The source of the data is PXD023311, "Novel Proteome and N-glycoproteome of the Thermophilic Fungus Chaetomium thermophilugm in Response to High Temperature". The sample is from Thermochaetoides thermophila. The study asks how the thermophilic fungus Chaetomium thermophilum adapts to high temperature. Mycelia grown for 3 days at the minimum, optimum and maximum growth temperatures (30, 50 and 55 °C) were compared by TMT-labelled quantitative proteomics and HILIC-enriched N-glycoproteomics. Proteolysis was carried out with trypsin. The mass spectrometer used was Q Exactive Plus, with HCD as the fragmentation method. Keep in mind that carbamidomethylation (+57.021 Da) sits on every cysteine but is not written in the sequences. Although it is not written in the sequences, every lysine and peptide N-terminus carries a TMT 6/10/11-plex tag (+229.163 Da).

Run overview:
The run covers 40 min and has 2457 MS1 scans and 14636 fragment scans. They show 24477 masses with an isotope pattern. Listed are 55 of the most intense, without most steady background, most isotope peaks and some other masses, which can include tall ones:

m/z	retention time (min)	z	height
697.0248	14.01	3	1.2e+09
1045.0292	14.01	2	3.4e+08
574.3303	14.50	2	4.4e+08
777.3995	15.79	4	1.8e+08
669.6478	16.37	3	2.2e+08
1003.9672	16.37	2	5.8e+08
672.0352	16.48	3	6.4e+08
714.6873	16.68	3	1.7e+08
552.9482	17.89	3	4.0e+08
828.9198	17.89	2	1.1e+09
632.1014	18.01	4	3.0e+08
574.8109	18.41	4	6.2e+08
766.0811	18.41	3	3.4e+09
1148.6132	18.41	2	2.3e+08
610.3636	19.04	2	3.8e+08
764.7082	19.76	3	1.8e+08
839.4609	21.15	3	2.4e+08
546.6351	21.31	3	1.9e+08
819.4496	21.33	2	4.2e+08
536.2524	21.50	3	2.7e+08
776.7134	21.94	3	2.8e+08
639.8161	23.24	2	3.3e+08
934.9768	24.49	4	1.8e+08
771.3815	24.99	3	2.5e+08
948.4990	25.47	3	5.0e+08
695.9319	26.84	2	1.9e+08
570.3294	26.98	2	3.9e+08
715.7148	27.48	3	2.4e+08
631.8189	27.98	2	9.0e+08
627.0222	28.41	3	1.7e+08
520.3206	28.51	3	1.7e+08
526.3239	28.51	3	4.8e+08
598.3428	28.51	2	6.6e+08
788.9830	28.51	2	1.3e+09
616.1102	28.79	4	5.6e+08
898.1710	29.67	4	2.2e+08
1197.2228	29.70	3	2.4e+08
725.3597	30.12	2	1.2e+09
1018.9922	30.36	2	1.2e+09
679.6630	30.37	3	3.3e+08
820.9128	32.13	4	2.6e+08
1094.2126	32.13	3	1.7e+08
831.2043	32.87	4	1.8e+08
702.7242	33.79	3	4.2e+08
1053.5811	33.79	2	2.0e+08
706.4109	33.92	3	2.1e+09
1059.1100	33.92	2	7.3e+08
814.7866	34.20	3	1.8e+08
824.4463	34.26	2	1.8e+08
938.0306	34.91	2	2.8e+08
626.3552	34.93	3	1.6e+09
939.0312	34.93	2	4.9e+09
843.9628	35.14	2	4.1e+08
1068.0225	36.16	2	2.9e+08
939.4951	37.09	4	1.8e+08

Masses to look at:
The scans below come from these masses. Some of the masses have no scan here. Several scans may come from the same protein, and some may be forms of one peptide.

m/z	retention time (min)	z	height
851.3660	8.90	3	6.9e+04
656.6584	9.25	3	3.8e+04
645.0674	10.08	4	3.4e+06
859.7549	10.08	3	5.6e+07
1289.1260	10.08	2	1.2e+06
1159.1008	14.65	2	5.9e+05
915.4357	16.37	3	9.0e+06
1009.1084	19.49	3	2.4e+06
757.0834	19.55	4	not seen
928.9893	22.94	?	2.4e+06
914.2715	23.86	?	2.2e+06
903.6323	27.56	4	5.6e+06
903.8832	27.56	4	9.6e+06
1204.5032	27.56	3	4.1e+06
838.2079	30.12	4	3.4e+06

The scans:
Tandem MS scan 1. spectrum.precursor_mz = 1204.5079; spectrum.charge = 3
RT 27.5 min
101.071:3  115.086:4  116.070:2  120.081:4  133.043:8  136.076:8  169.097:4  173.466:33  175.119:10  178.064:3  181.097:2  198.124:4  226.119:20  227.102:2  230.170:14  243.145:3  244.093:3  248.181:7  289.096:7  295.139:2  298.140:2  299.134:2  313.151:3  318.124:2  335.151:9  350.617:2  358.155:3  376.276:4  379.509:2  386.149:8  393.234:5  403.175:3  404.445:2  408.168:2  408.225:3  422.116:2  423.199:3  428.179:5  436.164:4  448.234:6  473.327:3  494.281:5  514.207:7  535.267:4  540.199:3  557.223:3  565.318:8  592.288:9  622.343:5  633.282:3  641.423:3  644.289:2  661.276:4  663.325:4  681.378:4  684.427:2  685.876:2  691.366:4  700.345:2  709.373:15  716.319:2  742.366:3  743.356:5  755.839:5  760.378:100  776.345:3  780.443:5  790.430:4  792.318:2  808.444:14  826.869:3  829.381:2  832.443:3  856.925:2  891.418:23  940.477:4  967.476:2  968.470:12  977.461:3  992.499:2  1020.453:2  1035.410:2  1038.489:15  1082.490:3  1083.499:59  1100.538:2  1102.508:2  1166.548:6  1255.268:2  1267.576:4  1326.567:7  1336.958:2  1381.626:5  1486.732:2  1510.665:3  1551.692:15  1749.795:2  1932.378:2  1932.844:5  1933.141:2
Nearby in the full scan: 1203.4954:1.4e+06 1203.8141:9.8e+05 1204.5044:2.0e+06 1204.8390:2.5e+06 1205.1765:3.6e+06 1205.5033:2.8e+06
Assignment: YTAGSVCDPSNEECCTPQCQFMPAGSICR
Posterior probability: 99%
Close rivals: nothing close
Peak identities: Q immonium = 101.071; F immonium = 120.081; C(cam) immonium = 133.043; Y immonium = 136.076; int. PA = 169.097; y1 = 175.119; int. PQ-28 = 198.124; int. PQ = 226.119; tag ion = 230.170; int. NE = 244.093; int. QC = 289.096; int. PSN = 299.134; int. PAGS = 313.151; y2-17 = 318.124; y2 = 335.151; int. PQC = 386.149; b1 = 393.234; int. CCT = 422.116; int. PSNE = 428.179; int. CQF = 436.164; y3 = 448.234; b2 = 494.281; int. PQCQ = 514.207; y4 = 535.267; int. PSNEE = 557.223; b3 = 565.318; y5 = 592.288; b4 = 622.343; int. PQCQF = 661.276; y6 = 663.325; a5 = 681.378; b5-18 = 691.366; b5 = 709.373; y7-18 = 742.366; y7-17 = 743.356; y7 = 760.378; y13^2+ = 776.345; a6 = 780.443; b6-18 = 790.430; int. PQCQFM = 792.318; b6 = 808.444; y14^2+ = 826.869; y8 = 891.418; a7 = 940.477; b7 = 968.470; y9 = 1038.489; b8 = 1083.499; y10 = 1166.548; b10 = 1267.576; y11 = 1326.567; b11 = 1381.626; b12 = 1510.665; y13 = 1551.692

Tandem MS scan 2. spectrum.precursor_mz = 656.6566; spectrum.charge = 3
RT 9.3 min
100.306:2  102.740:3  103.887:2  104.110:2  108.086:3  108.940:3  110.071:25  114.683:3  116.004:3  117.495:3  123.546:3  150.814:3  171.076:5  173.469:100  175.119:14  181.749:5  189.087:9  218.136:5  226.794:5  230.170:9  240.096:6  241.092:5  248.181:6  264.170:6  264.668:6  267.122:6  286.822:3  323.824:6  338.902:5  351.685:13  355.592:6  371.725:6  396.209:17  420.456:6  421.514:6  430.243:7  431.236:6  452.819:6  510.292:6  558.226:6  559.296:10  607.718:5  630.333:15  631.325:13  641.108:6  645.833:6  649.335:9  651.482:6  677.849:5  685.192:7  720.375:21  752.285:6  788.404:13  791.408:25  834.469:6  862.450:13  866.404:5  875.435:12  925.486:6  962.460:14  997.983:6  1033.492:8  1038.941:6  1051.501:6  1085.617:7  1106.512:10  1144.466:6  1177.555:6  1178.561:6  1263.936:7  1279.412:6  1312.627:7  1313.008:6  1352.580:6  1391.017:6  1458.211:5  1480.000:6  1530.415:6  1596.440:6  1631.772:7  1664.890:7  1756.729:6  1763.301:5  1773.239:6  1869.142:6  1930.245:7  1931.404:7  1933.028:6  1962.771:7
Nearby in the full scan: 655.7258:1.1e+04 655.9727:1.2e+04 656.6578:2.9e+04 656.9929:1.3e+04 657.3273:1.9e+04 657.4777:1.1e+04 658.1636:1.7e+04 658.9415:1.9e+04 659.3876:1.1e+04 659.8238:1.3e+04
Assignment: ASSSSAAAGSSSSAAQQQR
Posterior probability: 99%
Close rivals: nothing close
Peak identities: y1 = 175.119; tag ion = 230.170; y3 = 431.236; y4 = 559.296; y5 = 630.333; b5-18 = 631.325; b5 = 649.335; b6 = 720.375; y7 = 788.404; b7 = 791.408; b8 = 862.450; y8 = 875.435; y9 = 962.460; y11 = 1106.512; y12 = 1177.555; y12 iso1 = 1178.561

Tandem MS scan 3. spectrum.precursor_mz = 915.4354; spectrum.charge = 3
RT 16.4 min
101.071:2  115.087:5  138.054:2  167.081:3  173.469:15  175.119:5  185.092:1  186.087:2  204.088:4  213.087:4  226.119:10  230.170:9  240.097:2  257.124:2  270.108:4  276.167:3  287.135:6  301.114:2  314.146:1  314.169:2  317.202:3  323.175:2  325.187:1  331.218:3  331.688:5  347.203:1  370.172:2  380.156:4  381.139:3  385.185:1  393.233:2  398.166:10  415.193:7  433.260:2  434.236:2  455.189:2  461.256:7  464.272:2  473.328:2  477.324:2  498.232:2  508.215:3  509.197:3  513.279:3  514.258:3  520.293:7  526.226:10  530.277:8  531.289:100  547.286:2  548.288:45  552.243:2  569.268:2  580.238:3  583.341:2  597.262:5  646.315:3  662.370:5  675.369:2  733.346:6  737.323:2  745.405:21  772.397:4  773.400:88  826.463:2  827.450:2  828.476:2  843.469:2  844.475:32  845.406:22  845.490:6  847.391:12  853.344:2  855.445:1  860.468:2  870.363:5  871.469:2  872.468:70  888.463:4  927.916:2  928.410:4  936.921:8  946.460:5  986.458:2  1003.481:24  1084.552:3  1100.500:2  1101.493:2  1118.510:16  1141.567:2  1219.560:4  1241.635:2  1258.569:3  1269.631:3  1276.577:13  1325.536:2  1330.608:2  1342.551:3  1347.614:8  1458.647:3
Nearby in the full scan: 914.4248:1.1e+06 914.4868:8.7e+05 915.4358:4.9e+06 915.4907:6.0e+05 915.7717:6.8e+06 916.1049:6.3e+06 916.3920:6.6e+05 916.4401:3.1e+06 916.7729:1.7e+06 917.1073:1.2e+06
Assignment: SGSSPQVPN[Deamidated]GQQAGTN[Deamidated]GVNSDPSATR
Posterior probability: 95%
Close rivals: nothing close
Peak identities: Q immonium = 101.071; int. SP-18 = 167.081; y1 = 175.119; int. SP = 185.092; int. GQ = 186.087; int. PN[Deamidated] = 213.087; int. PQ = 226.119; tag ion = 230.170; int. QQ = 257.124; int. PN[Deamidated]G = 270.108; y2 = 276.167; int. N[Deamidated]GQ = 301.114; int. GQQ = 314.146; b1 = 317.202; int. PQV = 325.187; y3 = 347.203; int. GQQA = 385.185; int. PN[Deamidated]GQ = 398.166; y8-18^2+ = 415.193; a3 = 433.260; y4 = 434.236; b3 = 461.256; y5-18 = 513.279; y5-17 = 514.258; a4 = 520.293; int. PN[Deamidated]GQQ = 526.226; b4-18 = 530.277; y5 = 531.289; b4 = 548.288; int. PN[Deamidated]GQQA = 597.262; y6 = 646.315; y7 = 733.346; a6 = 745.405; b6 = 773.400; a7 = 844.475; y8 = 847.391; b7-17 = 855.445; b7 = 872.468; y19-18^2+ = 927.916; y19-17^2+ = 928.410; y19^2+ = 936.921; y9 = 946.460; y20^2+ = 986.458; y10 = 1003.481; b9 = 1084.552; y11-18 = 1100.500; y11 = 1118.510; b10 = 1141.567; y12 = 1219.560; a11 = 1241.635; y13-18 = 1258.569; b11 = 1269.631; y13 = 1276.577; y14 = 1347.614; y15-17 = 1458.647

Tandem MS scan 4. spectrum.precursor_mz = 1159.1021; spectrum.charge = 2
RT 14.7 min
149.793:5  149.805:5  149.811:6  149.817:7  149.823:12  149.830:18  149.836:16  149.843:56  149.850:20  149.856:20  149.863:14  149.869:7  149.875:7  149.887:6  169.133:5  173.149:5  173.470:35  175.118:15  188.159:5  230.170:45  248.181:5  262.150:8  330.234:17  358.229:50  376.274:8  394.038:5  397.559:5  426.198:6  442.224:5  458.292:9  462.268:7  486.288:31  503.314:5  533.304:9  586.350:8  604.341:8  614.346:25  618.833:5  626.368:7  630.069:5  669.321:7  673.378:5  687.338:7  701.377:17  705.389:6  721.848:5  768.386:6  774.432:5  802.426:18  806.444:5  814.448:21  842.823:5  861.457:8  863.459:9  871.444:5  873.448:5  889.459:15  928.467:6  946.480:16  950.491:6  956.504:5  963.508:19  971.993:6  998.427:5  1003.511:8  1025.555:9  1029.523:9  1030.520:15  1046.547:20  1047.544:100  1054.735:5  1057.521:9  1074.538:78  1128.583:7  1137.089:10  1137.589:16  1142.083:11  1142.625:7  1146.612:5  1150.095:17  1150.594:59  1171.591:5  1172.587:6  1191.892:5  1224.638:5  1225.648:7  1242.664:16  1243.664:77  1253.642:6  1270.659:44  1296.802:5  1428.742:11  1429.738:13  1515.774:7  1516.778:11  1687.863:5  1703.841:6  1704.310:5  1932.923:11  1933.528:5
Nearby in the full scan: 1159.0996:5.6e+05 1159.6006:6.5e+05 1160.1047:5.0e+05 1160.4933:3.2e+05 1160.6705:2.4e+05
Assignment: QQQSTSGQPVPSGTTAATVSR
Posterior probability: 99%
Close rivals: nothing close
Peak identities: y1 = 175.118; tag ion = 230.170; y2 = 262.150; a1 = 330.234; b1 = 358.229; a2 = 458.292; y4 = 462.268; b2 = 486.288; y5 = 533.304; a3 = 586.350; y6 = 604.341; b3 = 614.346; b4 = 701.377; y7 = 705.389; a5 = 774.432; b5 = 802.426; y8 = 806.444; y9 = 863.459; b6-18 = 871.444; b6 = 889.459; b7-18 = 928.467; b7 = 946.480; y10 = 950.491; y11-17 = 1030.520; a8 = 1046.547; y11 = 1047.544; b8-17 = 1057.521; b8 = 1074.538; y12 = 1146.612; prec-18^2+ = 1150.095; prec-17^2+ = 1150.594; b9 = 1171.591; b9 iso1 = 1172.587; y13-18 = 1225.648; a10 = 1242.664; y13 = 1243.664; b10-17 = 1253.642; b10 = 1270.659; y15 = 1428.742; y15 iso1 = 1429.738; y16 = 1515.774; y16 iso1 = 1516.778

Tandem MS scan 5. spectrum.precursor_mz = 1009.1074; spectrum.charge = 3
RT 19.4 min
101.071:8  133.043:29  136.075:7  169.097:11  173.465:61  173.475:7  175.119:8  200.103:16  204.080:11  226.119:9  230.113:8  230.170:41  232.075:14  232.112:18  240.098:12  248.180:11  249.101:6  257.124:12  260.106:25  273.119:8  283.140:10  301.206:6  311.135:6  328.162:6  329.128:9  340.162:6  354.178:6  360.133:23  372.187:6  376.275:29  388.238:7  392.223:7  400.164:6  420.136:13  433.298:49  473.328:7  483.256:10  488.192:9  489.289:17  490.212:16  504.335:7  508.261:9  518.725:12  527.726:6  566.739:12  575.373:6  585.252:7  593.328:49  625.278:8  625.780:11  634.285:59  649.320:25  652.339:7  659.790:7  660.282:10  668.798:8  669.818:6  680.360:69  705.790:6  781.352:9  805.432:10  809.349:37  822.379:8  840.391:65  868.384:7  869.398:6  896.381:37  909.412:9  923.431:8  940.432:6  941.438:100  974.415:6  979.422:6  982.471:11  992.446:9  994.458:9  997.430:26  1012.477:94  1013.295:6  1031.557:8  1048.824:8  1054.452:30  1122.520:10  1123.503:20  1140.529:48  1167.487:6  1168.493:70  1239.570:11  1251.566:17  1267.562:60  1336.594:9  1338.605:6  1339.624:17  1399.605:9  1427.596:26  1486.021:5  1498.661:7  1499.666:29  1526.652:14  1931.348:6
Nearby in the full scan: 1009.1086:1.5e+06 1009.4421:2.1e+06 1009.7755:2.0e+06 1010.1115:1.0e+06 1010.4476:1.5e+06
Assignment: ASTCCSTGNVCVCAQQATCSCGK
Posterior probability: 99%
Close rivals: nothing close
Peak identities: Q immonium = 101.071; C(cam) immonium = 133.043; int. AQ = 200.103; int. CA-28 = 204.080; tag ion = 230.170; int. CA = 232.075; int. VC-28 = 232.112; int. QQ = 257.124; int. VC = 260.106; int. TGN = 273.119; b1 = 301.206; int. AQQ = 328.162; int. CAQ = 360.133; int. TGNV = 372.187; y1 = 376.275; b2 = 388.238; int. CVC = 420.136; y2 = 433.298; int. CAQQ = 488.192; b3 = 489.289; y3 = 593.328; b4 = 649.320; y4 = 680.360; a5 = 781.352; b5 = 809.349; y5-18 = 822.379; y5 = 840.391; a6 = 868.384; b6 = 896.381; y6-18 = 923.431; y6 = 941.438; b7-18 = 979.422; y7-18 = 994.458; b7 = 997.430; y7 = 1012.477; b8 = 1054.452; y8-18 = 1122.520; y8-17 = 1123.503; y8 = 1140.529; b9 = 1168.493; a10 = 1239.570; y9-17 = 1251.566; b10 = 1267.562; y10 = 1339.624; a11 = 1399.605; b11 = 1427.596; a12 = 1498.661; y11 = 1499.666; b12 = 1526.652

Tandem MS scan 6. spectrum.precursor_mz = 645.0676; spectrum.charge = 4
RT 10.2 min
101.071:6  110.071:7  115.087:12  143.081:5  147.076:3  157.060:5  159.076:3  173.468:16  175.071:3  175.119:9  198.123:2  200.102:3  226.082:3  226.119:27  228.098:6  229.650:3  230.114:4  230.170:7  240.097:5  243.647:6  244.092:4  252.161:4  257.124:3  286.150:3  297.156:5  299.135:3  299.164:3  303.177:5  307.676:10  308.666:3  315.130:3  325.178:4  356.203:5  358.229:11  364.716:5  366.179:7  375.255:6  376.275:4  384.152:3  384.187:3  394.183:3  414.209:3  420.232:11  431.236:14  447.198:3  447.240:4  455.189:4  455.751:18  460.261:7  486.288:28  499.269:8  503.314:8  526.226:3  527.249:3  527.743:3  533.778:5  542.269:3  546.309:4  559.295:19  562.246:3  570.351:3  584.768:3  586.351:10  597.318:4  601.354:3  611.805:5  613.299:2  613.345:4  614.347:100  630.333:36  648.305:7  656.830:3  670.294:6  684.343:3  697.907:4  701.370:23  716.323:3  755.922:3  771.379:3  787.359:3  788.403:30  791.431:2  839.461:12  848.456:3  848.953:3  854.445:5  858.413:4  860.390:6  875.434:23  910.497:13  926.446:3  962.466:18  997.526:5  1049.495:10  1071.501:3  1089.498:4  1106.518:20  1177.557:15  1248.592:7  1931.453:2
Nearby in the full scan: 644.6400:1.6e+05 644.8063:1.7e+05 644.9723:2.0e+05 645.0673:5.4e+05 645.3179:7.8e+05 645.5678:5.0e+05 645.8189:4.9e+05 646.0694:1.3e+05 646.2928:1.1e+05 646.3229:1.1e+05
Relative to scan 2, the neutral mass is about 609.29 Da heavier. Recurring here: that scan's y3, y4, y5, y7, y8, y9, y11 and y12.
Assignment: QQQPQASSSSAAAGSSSSAAQQQR
Posterior probability: 99%
Close rivals: nothing close
Peak identities: Q immonium = 101.071; int. AA-28 = 115.087; int. AA = 143.081; int. SS-28 = 147.076; int. SS-18 = 157.060; int. AS = 159.076; int. SS = 175.071; y1 = 175.119; int. QP-28 = 198.123; int. QA = 200.102; int. QP = 226.119; int. SAA = 230.114; tag ion = 230.170; int. QQ = 257.124; y2-17 = 286.150; int. PQA = 297.156; y2 = 303.177; b1 = 358.229; int. PQAS = 384.187; y3-17 = 414.209; y3 = 431.236; b2 = 486.288; y4-17 = 542.269; y4 = 559.295; a3 = 586.351; b3-17 = 597.318; b3 = 614.347; y5 = 630.333; y6-17 = 684.343; y6 = 701.370; y7-17 = 771.379; y7 = 788.403; b5 = 839.461; y8-17 = 858.413; y8 = 875.434; b6 = 910.497; y9 = 962.466; b7 = 997.526; y10 = 1049.495; y11-17 = 1089.498; y11 = 1106.518; y12 = 1177.557; y13 = 1248.592

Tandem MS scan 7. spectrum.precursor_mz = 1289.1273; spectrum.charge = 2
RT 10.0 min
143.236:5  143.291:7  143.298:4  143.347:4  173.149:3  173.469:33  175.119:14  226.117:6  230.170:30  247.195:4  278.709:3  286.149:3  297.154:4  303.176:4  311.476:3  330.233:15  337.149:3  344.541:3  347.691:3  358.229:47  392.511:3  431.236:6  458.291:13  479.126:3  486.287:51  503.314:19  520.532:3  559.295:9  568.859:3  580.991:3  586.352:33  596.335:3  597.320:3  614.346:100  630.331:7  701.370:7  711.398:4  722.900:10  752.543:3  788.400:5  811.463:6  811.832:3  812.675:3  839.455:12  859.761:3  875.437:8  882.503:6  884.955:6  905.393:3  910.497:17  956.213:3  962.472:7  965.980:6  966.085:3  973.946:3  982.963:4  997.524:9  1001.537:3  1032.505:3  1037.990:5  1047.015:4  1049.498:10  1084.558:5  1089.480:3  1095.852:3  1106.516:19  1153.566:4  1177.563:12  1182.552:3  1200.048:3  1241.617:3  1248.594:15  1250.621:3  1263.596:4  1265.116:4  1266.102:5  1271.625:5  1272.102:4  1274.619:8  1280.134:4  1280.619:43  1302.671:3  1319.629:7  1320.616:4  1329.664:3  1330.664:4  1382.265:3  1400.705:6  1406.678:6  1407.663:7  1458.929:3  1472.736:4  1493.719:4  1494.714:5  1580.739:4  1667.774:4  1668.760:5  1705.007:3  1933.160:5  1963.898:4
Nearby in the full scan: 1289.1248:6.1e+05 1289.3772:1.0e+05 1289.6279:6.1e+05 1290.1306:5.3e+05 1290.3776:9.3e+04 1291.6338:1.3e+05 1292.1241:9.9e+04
Same neutral mass as scan 6, at another charge and at about the same time. The peaks in common include that scan's y6, y7, y8, y9, y10, y11, y12 and y13.
Assignment: QQQPQASSSSAAAGSSSSAAQQQR
Posterior probability: 99%
Close rivals: nothing close
Peak identities: y1 = 175.119; int. QP = 226.117; tag ion = 230.170; y2-17 = 286.149; int. PQA = 297.154; y2 = 303.176; a1 = 330.233; b1 = 358.229; y3 = 431.236; a2 = 458.291; b2 = 486.287; y4 = 559.295; a3 = 586.352; b3-18 = 596.335; b3-17 = 597.320; b3 = 614.346; y5 = 630.331; y6 = 701.370; b4 = 711.398; y7 = 788.400; a5 = 811.463; b5 = 839.455; y8 = 875.437; a6 = 882.503; b6 = 910.497; y9 = 962.472; y21-17^2+ = 973.946; b7 = 997.524; y10 = 1049.498; b8 = 1084.558; y11-17 = 1089.480; y11 = 1106.516; b9-18 = 1153.566; y12 = 1177.563; y13 = 1248.594; prec-18^2+ = 1280.134; prec-17^2+ = 1280.619; y14 = 1319.629; b11 = 1329.664; b11 iso1 = 1330.664; b12 = 1400.705; y15 = 1406.678; y17 = 1580.739; y18 = 1667.774; y21 = 1963.898

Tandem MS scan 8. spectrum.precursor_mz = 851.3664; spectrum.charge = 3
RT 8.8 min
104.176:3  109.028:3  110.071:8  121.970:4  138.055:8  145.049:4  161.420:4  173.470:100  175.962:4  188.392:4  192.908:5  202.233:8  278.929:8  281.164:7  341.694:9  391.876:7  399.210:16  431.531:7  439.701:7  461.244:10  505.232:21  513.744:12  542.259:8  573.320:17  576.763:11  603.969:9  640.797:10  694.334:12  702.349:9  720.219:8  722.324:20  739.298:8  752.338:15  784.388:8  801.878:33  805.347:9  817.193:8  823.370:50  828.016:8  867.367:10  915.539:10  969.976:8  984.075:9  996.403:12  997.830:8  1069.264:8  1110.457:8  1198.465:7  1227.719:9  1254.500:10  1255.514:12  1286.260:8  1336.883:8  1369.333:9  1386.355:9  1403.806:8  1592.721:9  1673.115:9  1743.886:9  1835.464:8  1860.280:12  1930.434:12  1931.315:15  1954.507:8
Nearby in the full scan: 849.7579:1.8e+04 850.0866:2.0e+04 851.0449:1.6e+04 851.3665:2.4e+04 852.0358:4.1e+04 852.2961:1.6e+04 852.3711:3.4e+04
Assignment: QTNHSNDGSQGSNEDGDNQYR
Posterior probability: 90%
Close rivals: nothing close
Peak identities: H immonium = 110.071; b5^2+ = 399.210; b7-17^2+ = 505.232; b7^2+ = 513.744; b8^2+ = 542.259; b3 = 573.320; b9-18^2+ = 576.763; b10-18^2+ = 640.797; y6 = 752.338; y7 = 867.367; y8 = 996.403; y9 = 1110.457; y11 = 1254.500; y11 iso1 = 1255.514

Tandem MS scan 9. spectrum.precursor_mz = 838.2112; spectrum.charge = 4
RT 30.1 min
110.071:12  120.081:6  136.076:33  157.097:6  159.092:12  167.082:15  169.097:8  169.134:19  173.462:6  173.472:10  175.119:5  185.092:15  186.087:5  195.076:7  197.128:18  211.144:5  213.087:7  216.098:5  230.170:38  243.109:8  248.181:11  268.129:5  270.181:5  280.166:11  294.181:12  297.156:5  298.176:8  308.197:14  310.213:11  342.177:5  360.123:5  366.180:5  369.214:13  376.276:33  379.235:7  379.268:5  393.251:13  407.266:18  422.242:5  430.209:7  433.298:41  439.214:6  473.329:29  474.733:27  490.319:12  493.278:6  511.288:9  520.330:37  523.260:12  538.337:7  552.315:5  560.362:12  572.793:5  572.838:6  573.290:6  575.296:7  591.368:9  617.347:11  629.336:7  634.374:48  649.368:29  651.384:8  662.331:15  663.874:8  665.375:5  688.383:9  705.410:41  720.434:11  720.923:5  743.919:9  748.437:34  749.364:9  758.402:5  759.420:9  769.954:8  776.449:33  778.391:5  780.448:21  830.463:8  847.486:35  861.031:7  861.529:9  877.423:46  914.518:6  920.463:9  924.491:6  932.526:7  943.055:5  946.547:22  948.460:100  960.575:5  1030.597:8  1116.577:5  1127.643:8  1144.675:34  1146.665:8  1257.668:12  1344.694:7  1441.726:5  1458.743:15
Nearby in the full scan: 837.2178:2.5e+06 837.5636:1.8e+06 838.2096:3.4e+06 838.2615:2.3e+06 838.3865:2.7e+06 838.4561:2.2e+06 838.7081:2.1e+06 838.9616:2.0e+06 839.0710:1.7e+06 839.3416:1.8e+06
Assignment: SNSGSSQAPVLSNPPLVGGQVPSIAAANSGK
Posterior probability: 99%
Close rivals: nothing close
Peak identities: int. VG = 157.097; int. PS-18 = 167.082; int. AP = 169.097; int. PV-28 = 169.134; int. PS = 185.092; int. GQ = 186.087; int. PV = 197.128; int. PL = 211.144; int. SQ = 216.098; tag ion = 230.170; int. GGQ = 243.109; int. LVG = 270.181; int. PSI-18 = 280.166; int. QAP = 297.156; int. PSI = 298.176; int. PPL = 308.197; int. PVL = 310.213; int. VGGQ = 342.177; int. PSIA = 369.214; y1 = 376.276; int. PPLV = 407.266; int. NPPL = 422.242; y2 = 433.298; int. PVLSN = 511.288; y3 = 520.330; int. PLVGGQ = 552.315; b4 = 575.296; y4-17 = 617.347; y4 = 634.374; b5 = 662.331; y5-17 = 688.383; y5 = 705.410; b6 = 749.364; y6-17 = 759.420; y6 = 776.449; y7-17 = 830.463; y7 = 847.486; b7 = 877.423; a8 = 920.463; y18^2+ = 946.547; b8 = 948.460; y8 = 960.575; b11 = 1257.668; b12 = 1344.694; b13-17 = 1441.726; b13 = 1458.743

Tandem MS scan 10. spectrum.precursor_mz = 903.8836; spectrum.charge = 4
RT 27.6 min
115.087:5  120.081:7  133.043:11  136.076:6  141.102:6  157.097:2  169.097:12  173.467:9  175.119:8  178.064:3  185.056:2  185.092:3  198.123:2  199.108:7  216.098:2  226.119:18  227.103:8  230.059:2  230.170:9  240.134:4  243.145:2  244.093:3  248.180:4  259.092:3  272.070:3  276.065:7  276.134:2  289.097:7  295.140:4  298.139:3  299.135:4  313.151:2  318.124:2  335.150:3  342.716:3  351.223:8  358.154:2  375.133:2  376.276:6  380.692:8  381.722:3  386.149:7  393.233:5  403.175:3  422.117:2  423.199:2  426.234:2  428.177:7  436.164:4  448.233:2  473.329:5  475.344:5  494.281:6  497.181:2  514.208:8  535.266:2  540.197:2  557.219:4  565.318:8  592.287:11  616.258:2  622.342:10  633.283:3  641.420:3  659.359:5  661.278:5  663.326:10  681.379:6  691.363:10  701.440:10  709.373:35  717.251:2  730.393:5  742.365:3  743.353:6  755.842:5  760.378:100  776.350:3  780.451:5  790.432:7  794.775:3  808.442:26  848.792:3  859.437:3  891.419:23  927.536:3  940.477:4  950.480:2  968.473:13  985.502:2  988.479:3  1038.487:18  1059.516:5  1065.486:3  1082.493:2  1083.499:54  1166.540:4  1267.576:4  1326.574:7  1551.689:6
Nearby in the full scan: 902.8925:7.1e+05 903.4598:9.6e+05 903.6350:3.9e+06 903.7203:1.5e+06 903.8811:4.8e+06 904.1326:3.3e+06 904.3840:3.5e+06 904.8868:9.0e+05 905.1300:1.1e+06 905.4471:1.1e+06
Assignment: YTAGSVCDPSNEECCTPQCQFMPAGSICR isolated at M+1
Posterior probability: 98%
Close rivals: nothing close
Peak identities: F immonium = 120.081; C(cam) immonium = 133.043; Y immonium = 136.076; int. PA-28 = 141.102; int. PS-28 = 157.097; int. PA = 169.097; y1 = 175.119; int. PS = 185.092; int. PQ-28 = 198.123; int. TP = 199.108; int. AGS = 216.098; int. PQ = 226.119; tag ion = 230.170; int. NE = 244.093; int. EE = 259.092; int. CD = 276.065; int. QF = 276.134; int. QC = 289.097; int. PSN = 299.135; int. PAGS = 313.151; y2-17 = 318.124; y2 = 335.150; int. VCD = 375.133; y7^2+ = 380.692; int. PQC = 386.149; b1 = 393.233; int. CCT = 422.117; int. PAGSI = 426.234; int. PSNE = 428.177; int. CQF = 436.164; y3 = 448.233; b2 = 494.281; int. PQCQ = 514.208; y4 = 535.266; int. PSNEE = 557.219; b3 = 565.318; y5 = 592.287; b4 = 622.342; int. PQCQF = 661.278; y6 = 663.326; a5 = 681.379; b5-18 = 691.363; b5 = 709.373; int. PSNEEC = 717.251; y7-18 = 742.365; y7-17 = 743.353; y7 = 760.378; y13^2+ = 776.350; a6 = 780.451; b6-18 = 790.432; b6 = 808.442; y8 = 891.419; a7 = 940.477; b7 = 968.473; y9 = 1038.487; b8-18 = 1065.486; b8 = 1083.499; y10 = 1166.540; b10 = 1267.576; y11 = 1326.574; y13 = 1551.689

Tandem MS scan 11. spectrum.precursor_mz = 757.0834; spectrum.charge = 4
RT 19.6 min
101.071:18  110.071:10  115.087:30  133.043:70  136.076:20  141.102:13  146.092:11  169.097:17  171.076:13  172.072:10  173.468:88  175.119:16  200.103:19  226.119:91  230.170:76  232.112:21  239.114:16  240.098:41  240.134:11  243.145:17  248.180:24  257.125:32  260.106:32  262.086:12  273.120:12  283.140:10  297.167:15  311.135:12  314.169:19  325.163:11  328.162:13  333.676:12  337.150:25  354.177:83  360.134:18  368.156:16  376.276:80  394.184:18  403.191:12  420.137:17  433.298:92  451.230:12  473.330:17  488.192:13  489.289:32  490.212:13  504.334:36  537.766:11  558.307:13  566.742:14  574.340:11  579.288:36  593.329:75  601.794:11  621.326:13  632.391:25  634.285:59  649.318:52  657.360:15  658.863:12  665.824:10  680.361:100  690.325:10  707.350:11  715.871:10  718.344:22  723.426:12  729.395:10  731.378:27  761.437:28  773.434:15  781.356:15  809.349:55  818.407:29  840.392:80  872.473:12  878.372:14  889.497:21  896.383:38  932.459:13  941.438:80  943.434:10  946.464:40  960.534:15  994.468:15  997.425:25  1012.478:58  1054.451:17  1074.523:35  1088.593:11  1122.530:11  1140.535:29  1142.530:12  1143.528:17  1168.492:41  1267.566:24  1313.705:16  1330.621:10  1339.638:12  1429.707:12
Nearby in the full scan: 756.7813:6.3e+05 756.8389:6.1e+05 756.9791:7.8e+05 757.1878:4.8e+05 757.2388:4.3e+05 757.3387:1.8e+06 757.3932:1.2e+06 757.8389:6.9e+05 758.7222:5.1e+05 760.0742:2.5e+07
Same neutral mass as scan 5, at another charge and at about the same time. The peaks in common include scan 5's y2, y3, y4, y5, y6, y7, y8 and y10.
Assignment: ASTCCSTGNVCVCAQQATCSCGK
Posterior probability: 99%
Close rivals: nothing close
Peak identities: Q immonium = 101.071; C(cam) immonium = 133.043; tag ion = 230.170; int. TGN = 273.120; y3^2+ = 297.167; int. AQQ = 328.162; int. CAQ = 360.134; y1 = 376.276; int. CVC = 420.137; y2 = 433.298; int. CAQQ = 488.192; b3 = 489.289; y3 = 593.329; a4 = 621.326; b4 = 649.318; y4 = 680.361; a5 = 781.356; b5 = 809.349; y5 = 840.392; b6-18 = 878.372; b6 = 896.383; y6 = 941.438; y7-18 = 994.468; b7 = 997.425; y7 = 1012.478; b8 = 1054.451; y8-18 = 1122.530; y8 = 1140.535; b9 = 1168.492; b10 = 1267.566; y10 = 1339.638

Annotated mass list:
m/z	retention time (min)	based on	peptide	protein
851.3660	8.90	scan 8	QTNHSNDGSQGSNEDGDNQYR	GTPase-activating protein (GAP)-like protein (G0SHS0)
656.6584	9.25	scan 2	ASSSSAAAGSSSSAAQQQR	Class E vacuolar protein-sorting machinery protein HSE1 (G0SAH4)
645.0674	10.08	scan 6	QQQPQASSSSAAAGSSSSAAQQQR	Class E vacuolar protein-sorting machinery protein HSE1 (G0SAH4)
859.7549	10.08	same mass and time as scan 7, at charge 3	QQQPQASSSSAAAGSSSSAAQQQR	Class E vacuolar protein-sorting machinery protein HSE1 (G0SAH4)
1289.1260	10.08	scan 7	QQQPQASSSSAAAGSSSSAAQQQR	Class E vacuolar protein-sorting machinery protein HSE1 (G0SAH4)
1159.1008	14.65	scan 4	QQQSTSGQPVPSGTTAATVSR	Class E vacuolar protein-sorting machinery protein HSE1 (G0SAH4)
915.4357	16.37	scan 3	SGSSPQVPN[Deamidated]GQQAGTN[Deamidated]GVNSDPSATR	GTPase-activating protein (GAP)-like protein (G0SHS0)
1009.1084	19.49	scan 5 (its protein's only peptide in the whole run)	ASTCCSTGNVCVCAQQATCSCGK	DUF7871 domain-containing protein (G0S953) (rests on one peptide)
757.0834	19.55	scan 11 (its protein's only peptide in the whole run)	ASTCCSTGNVCVCAQQATCSCGK	DUF7871 domain-containing protein (G0S953) (rests on one peptide)
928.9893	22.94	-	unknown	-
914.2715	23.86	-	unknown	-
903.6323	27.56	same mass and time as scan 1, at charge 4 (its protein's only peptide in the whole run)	YTAGSVCDPSNEECCTPQCQFMPAGSICR	Disintegrin and metalloproteinase domain-containing protein B (G0RZW0) (rests on one peptide)
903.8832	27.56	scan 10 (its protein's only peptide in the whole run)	YTAGSVCDPSNEECCTPQCQFMPAGSICR isolated at M+1	Disintegrin and metalloproteinase domain-containing protein B (G0RZW0) (rests on one peptide)
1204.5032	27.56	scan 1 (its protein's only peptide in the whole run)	YTAGSVCDPSNEECCTPQCQFMPAGSICR	Disintegrin and metalloproteinase domain-containing protein B (G0RZW0) (rests on one peptide)
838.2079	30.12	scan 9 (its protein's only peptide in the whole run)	SNSGSSQAPVLSNPPLVGGQVPSIAAANSGK	Chromatin assembly factor 1-like protein (G0SD74) (rests on one peptide)

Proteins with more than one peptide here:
- Scans 2, 4, 6 and 7: 3 peptides of Class E vacuolar protein-sorting machinery protein HSE1 (CTHT_0042300, G0SAH4, Chaetomium thermophilum). These scans cover residues 186-230 of its 696 residues.
- Scans 3 and 8: 2 peptides of GTPase-activating protein (GAP)-like protein (CTHT_0073150, G0SHS0, Chaetomium thermophilum). These scans cover residues 287-312 and 892-912 of its 1482 residues.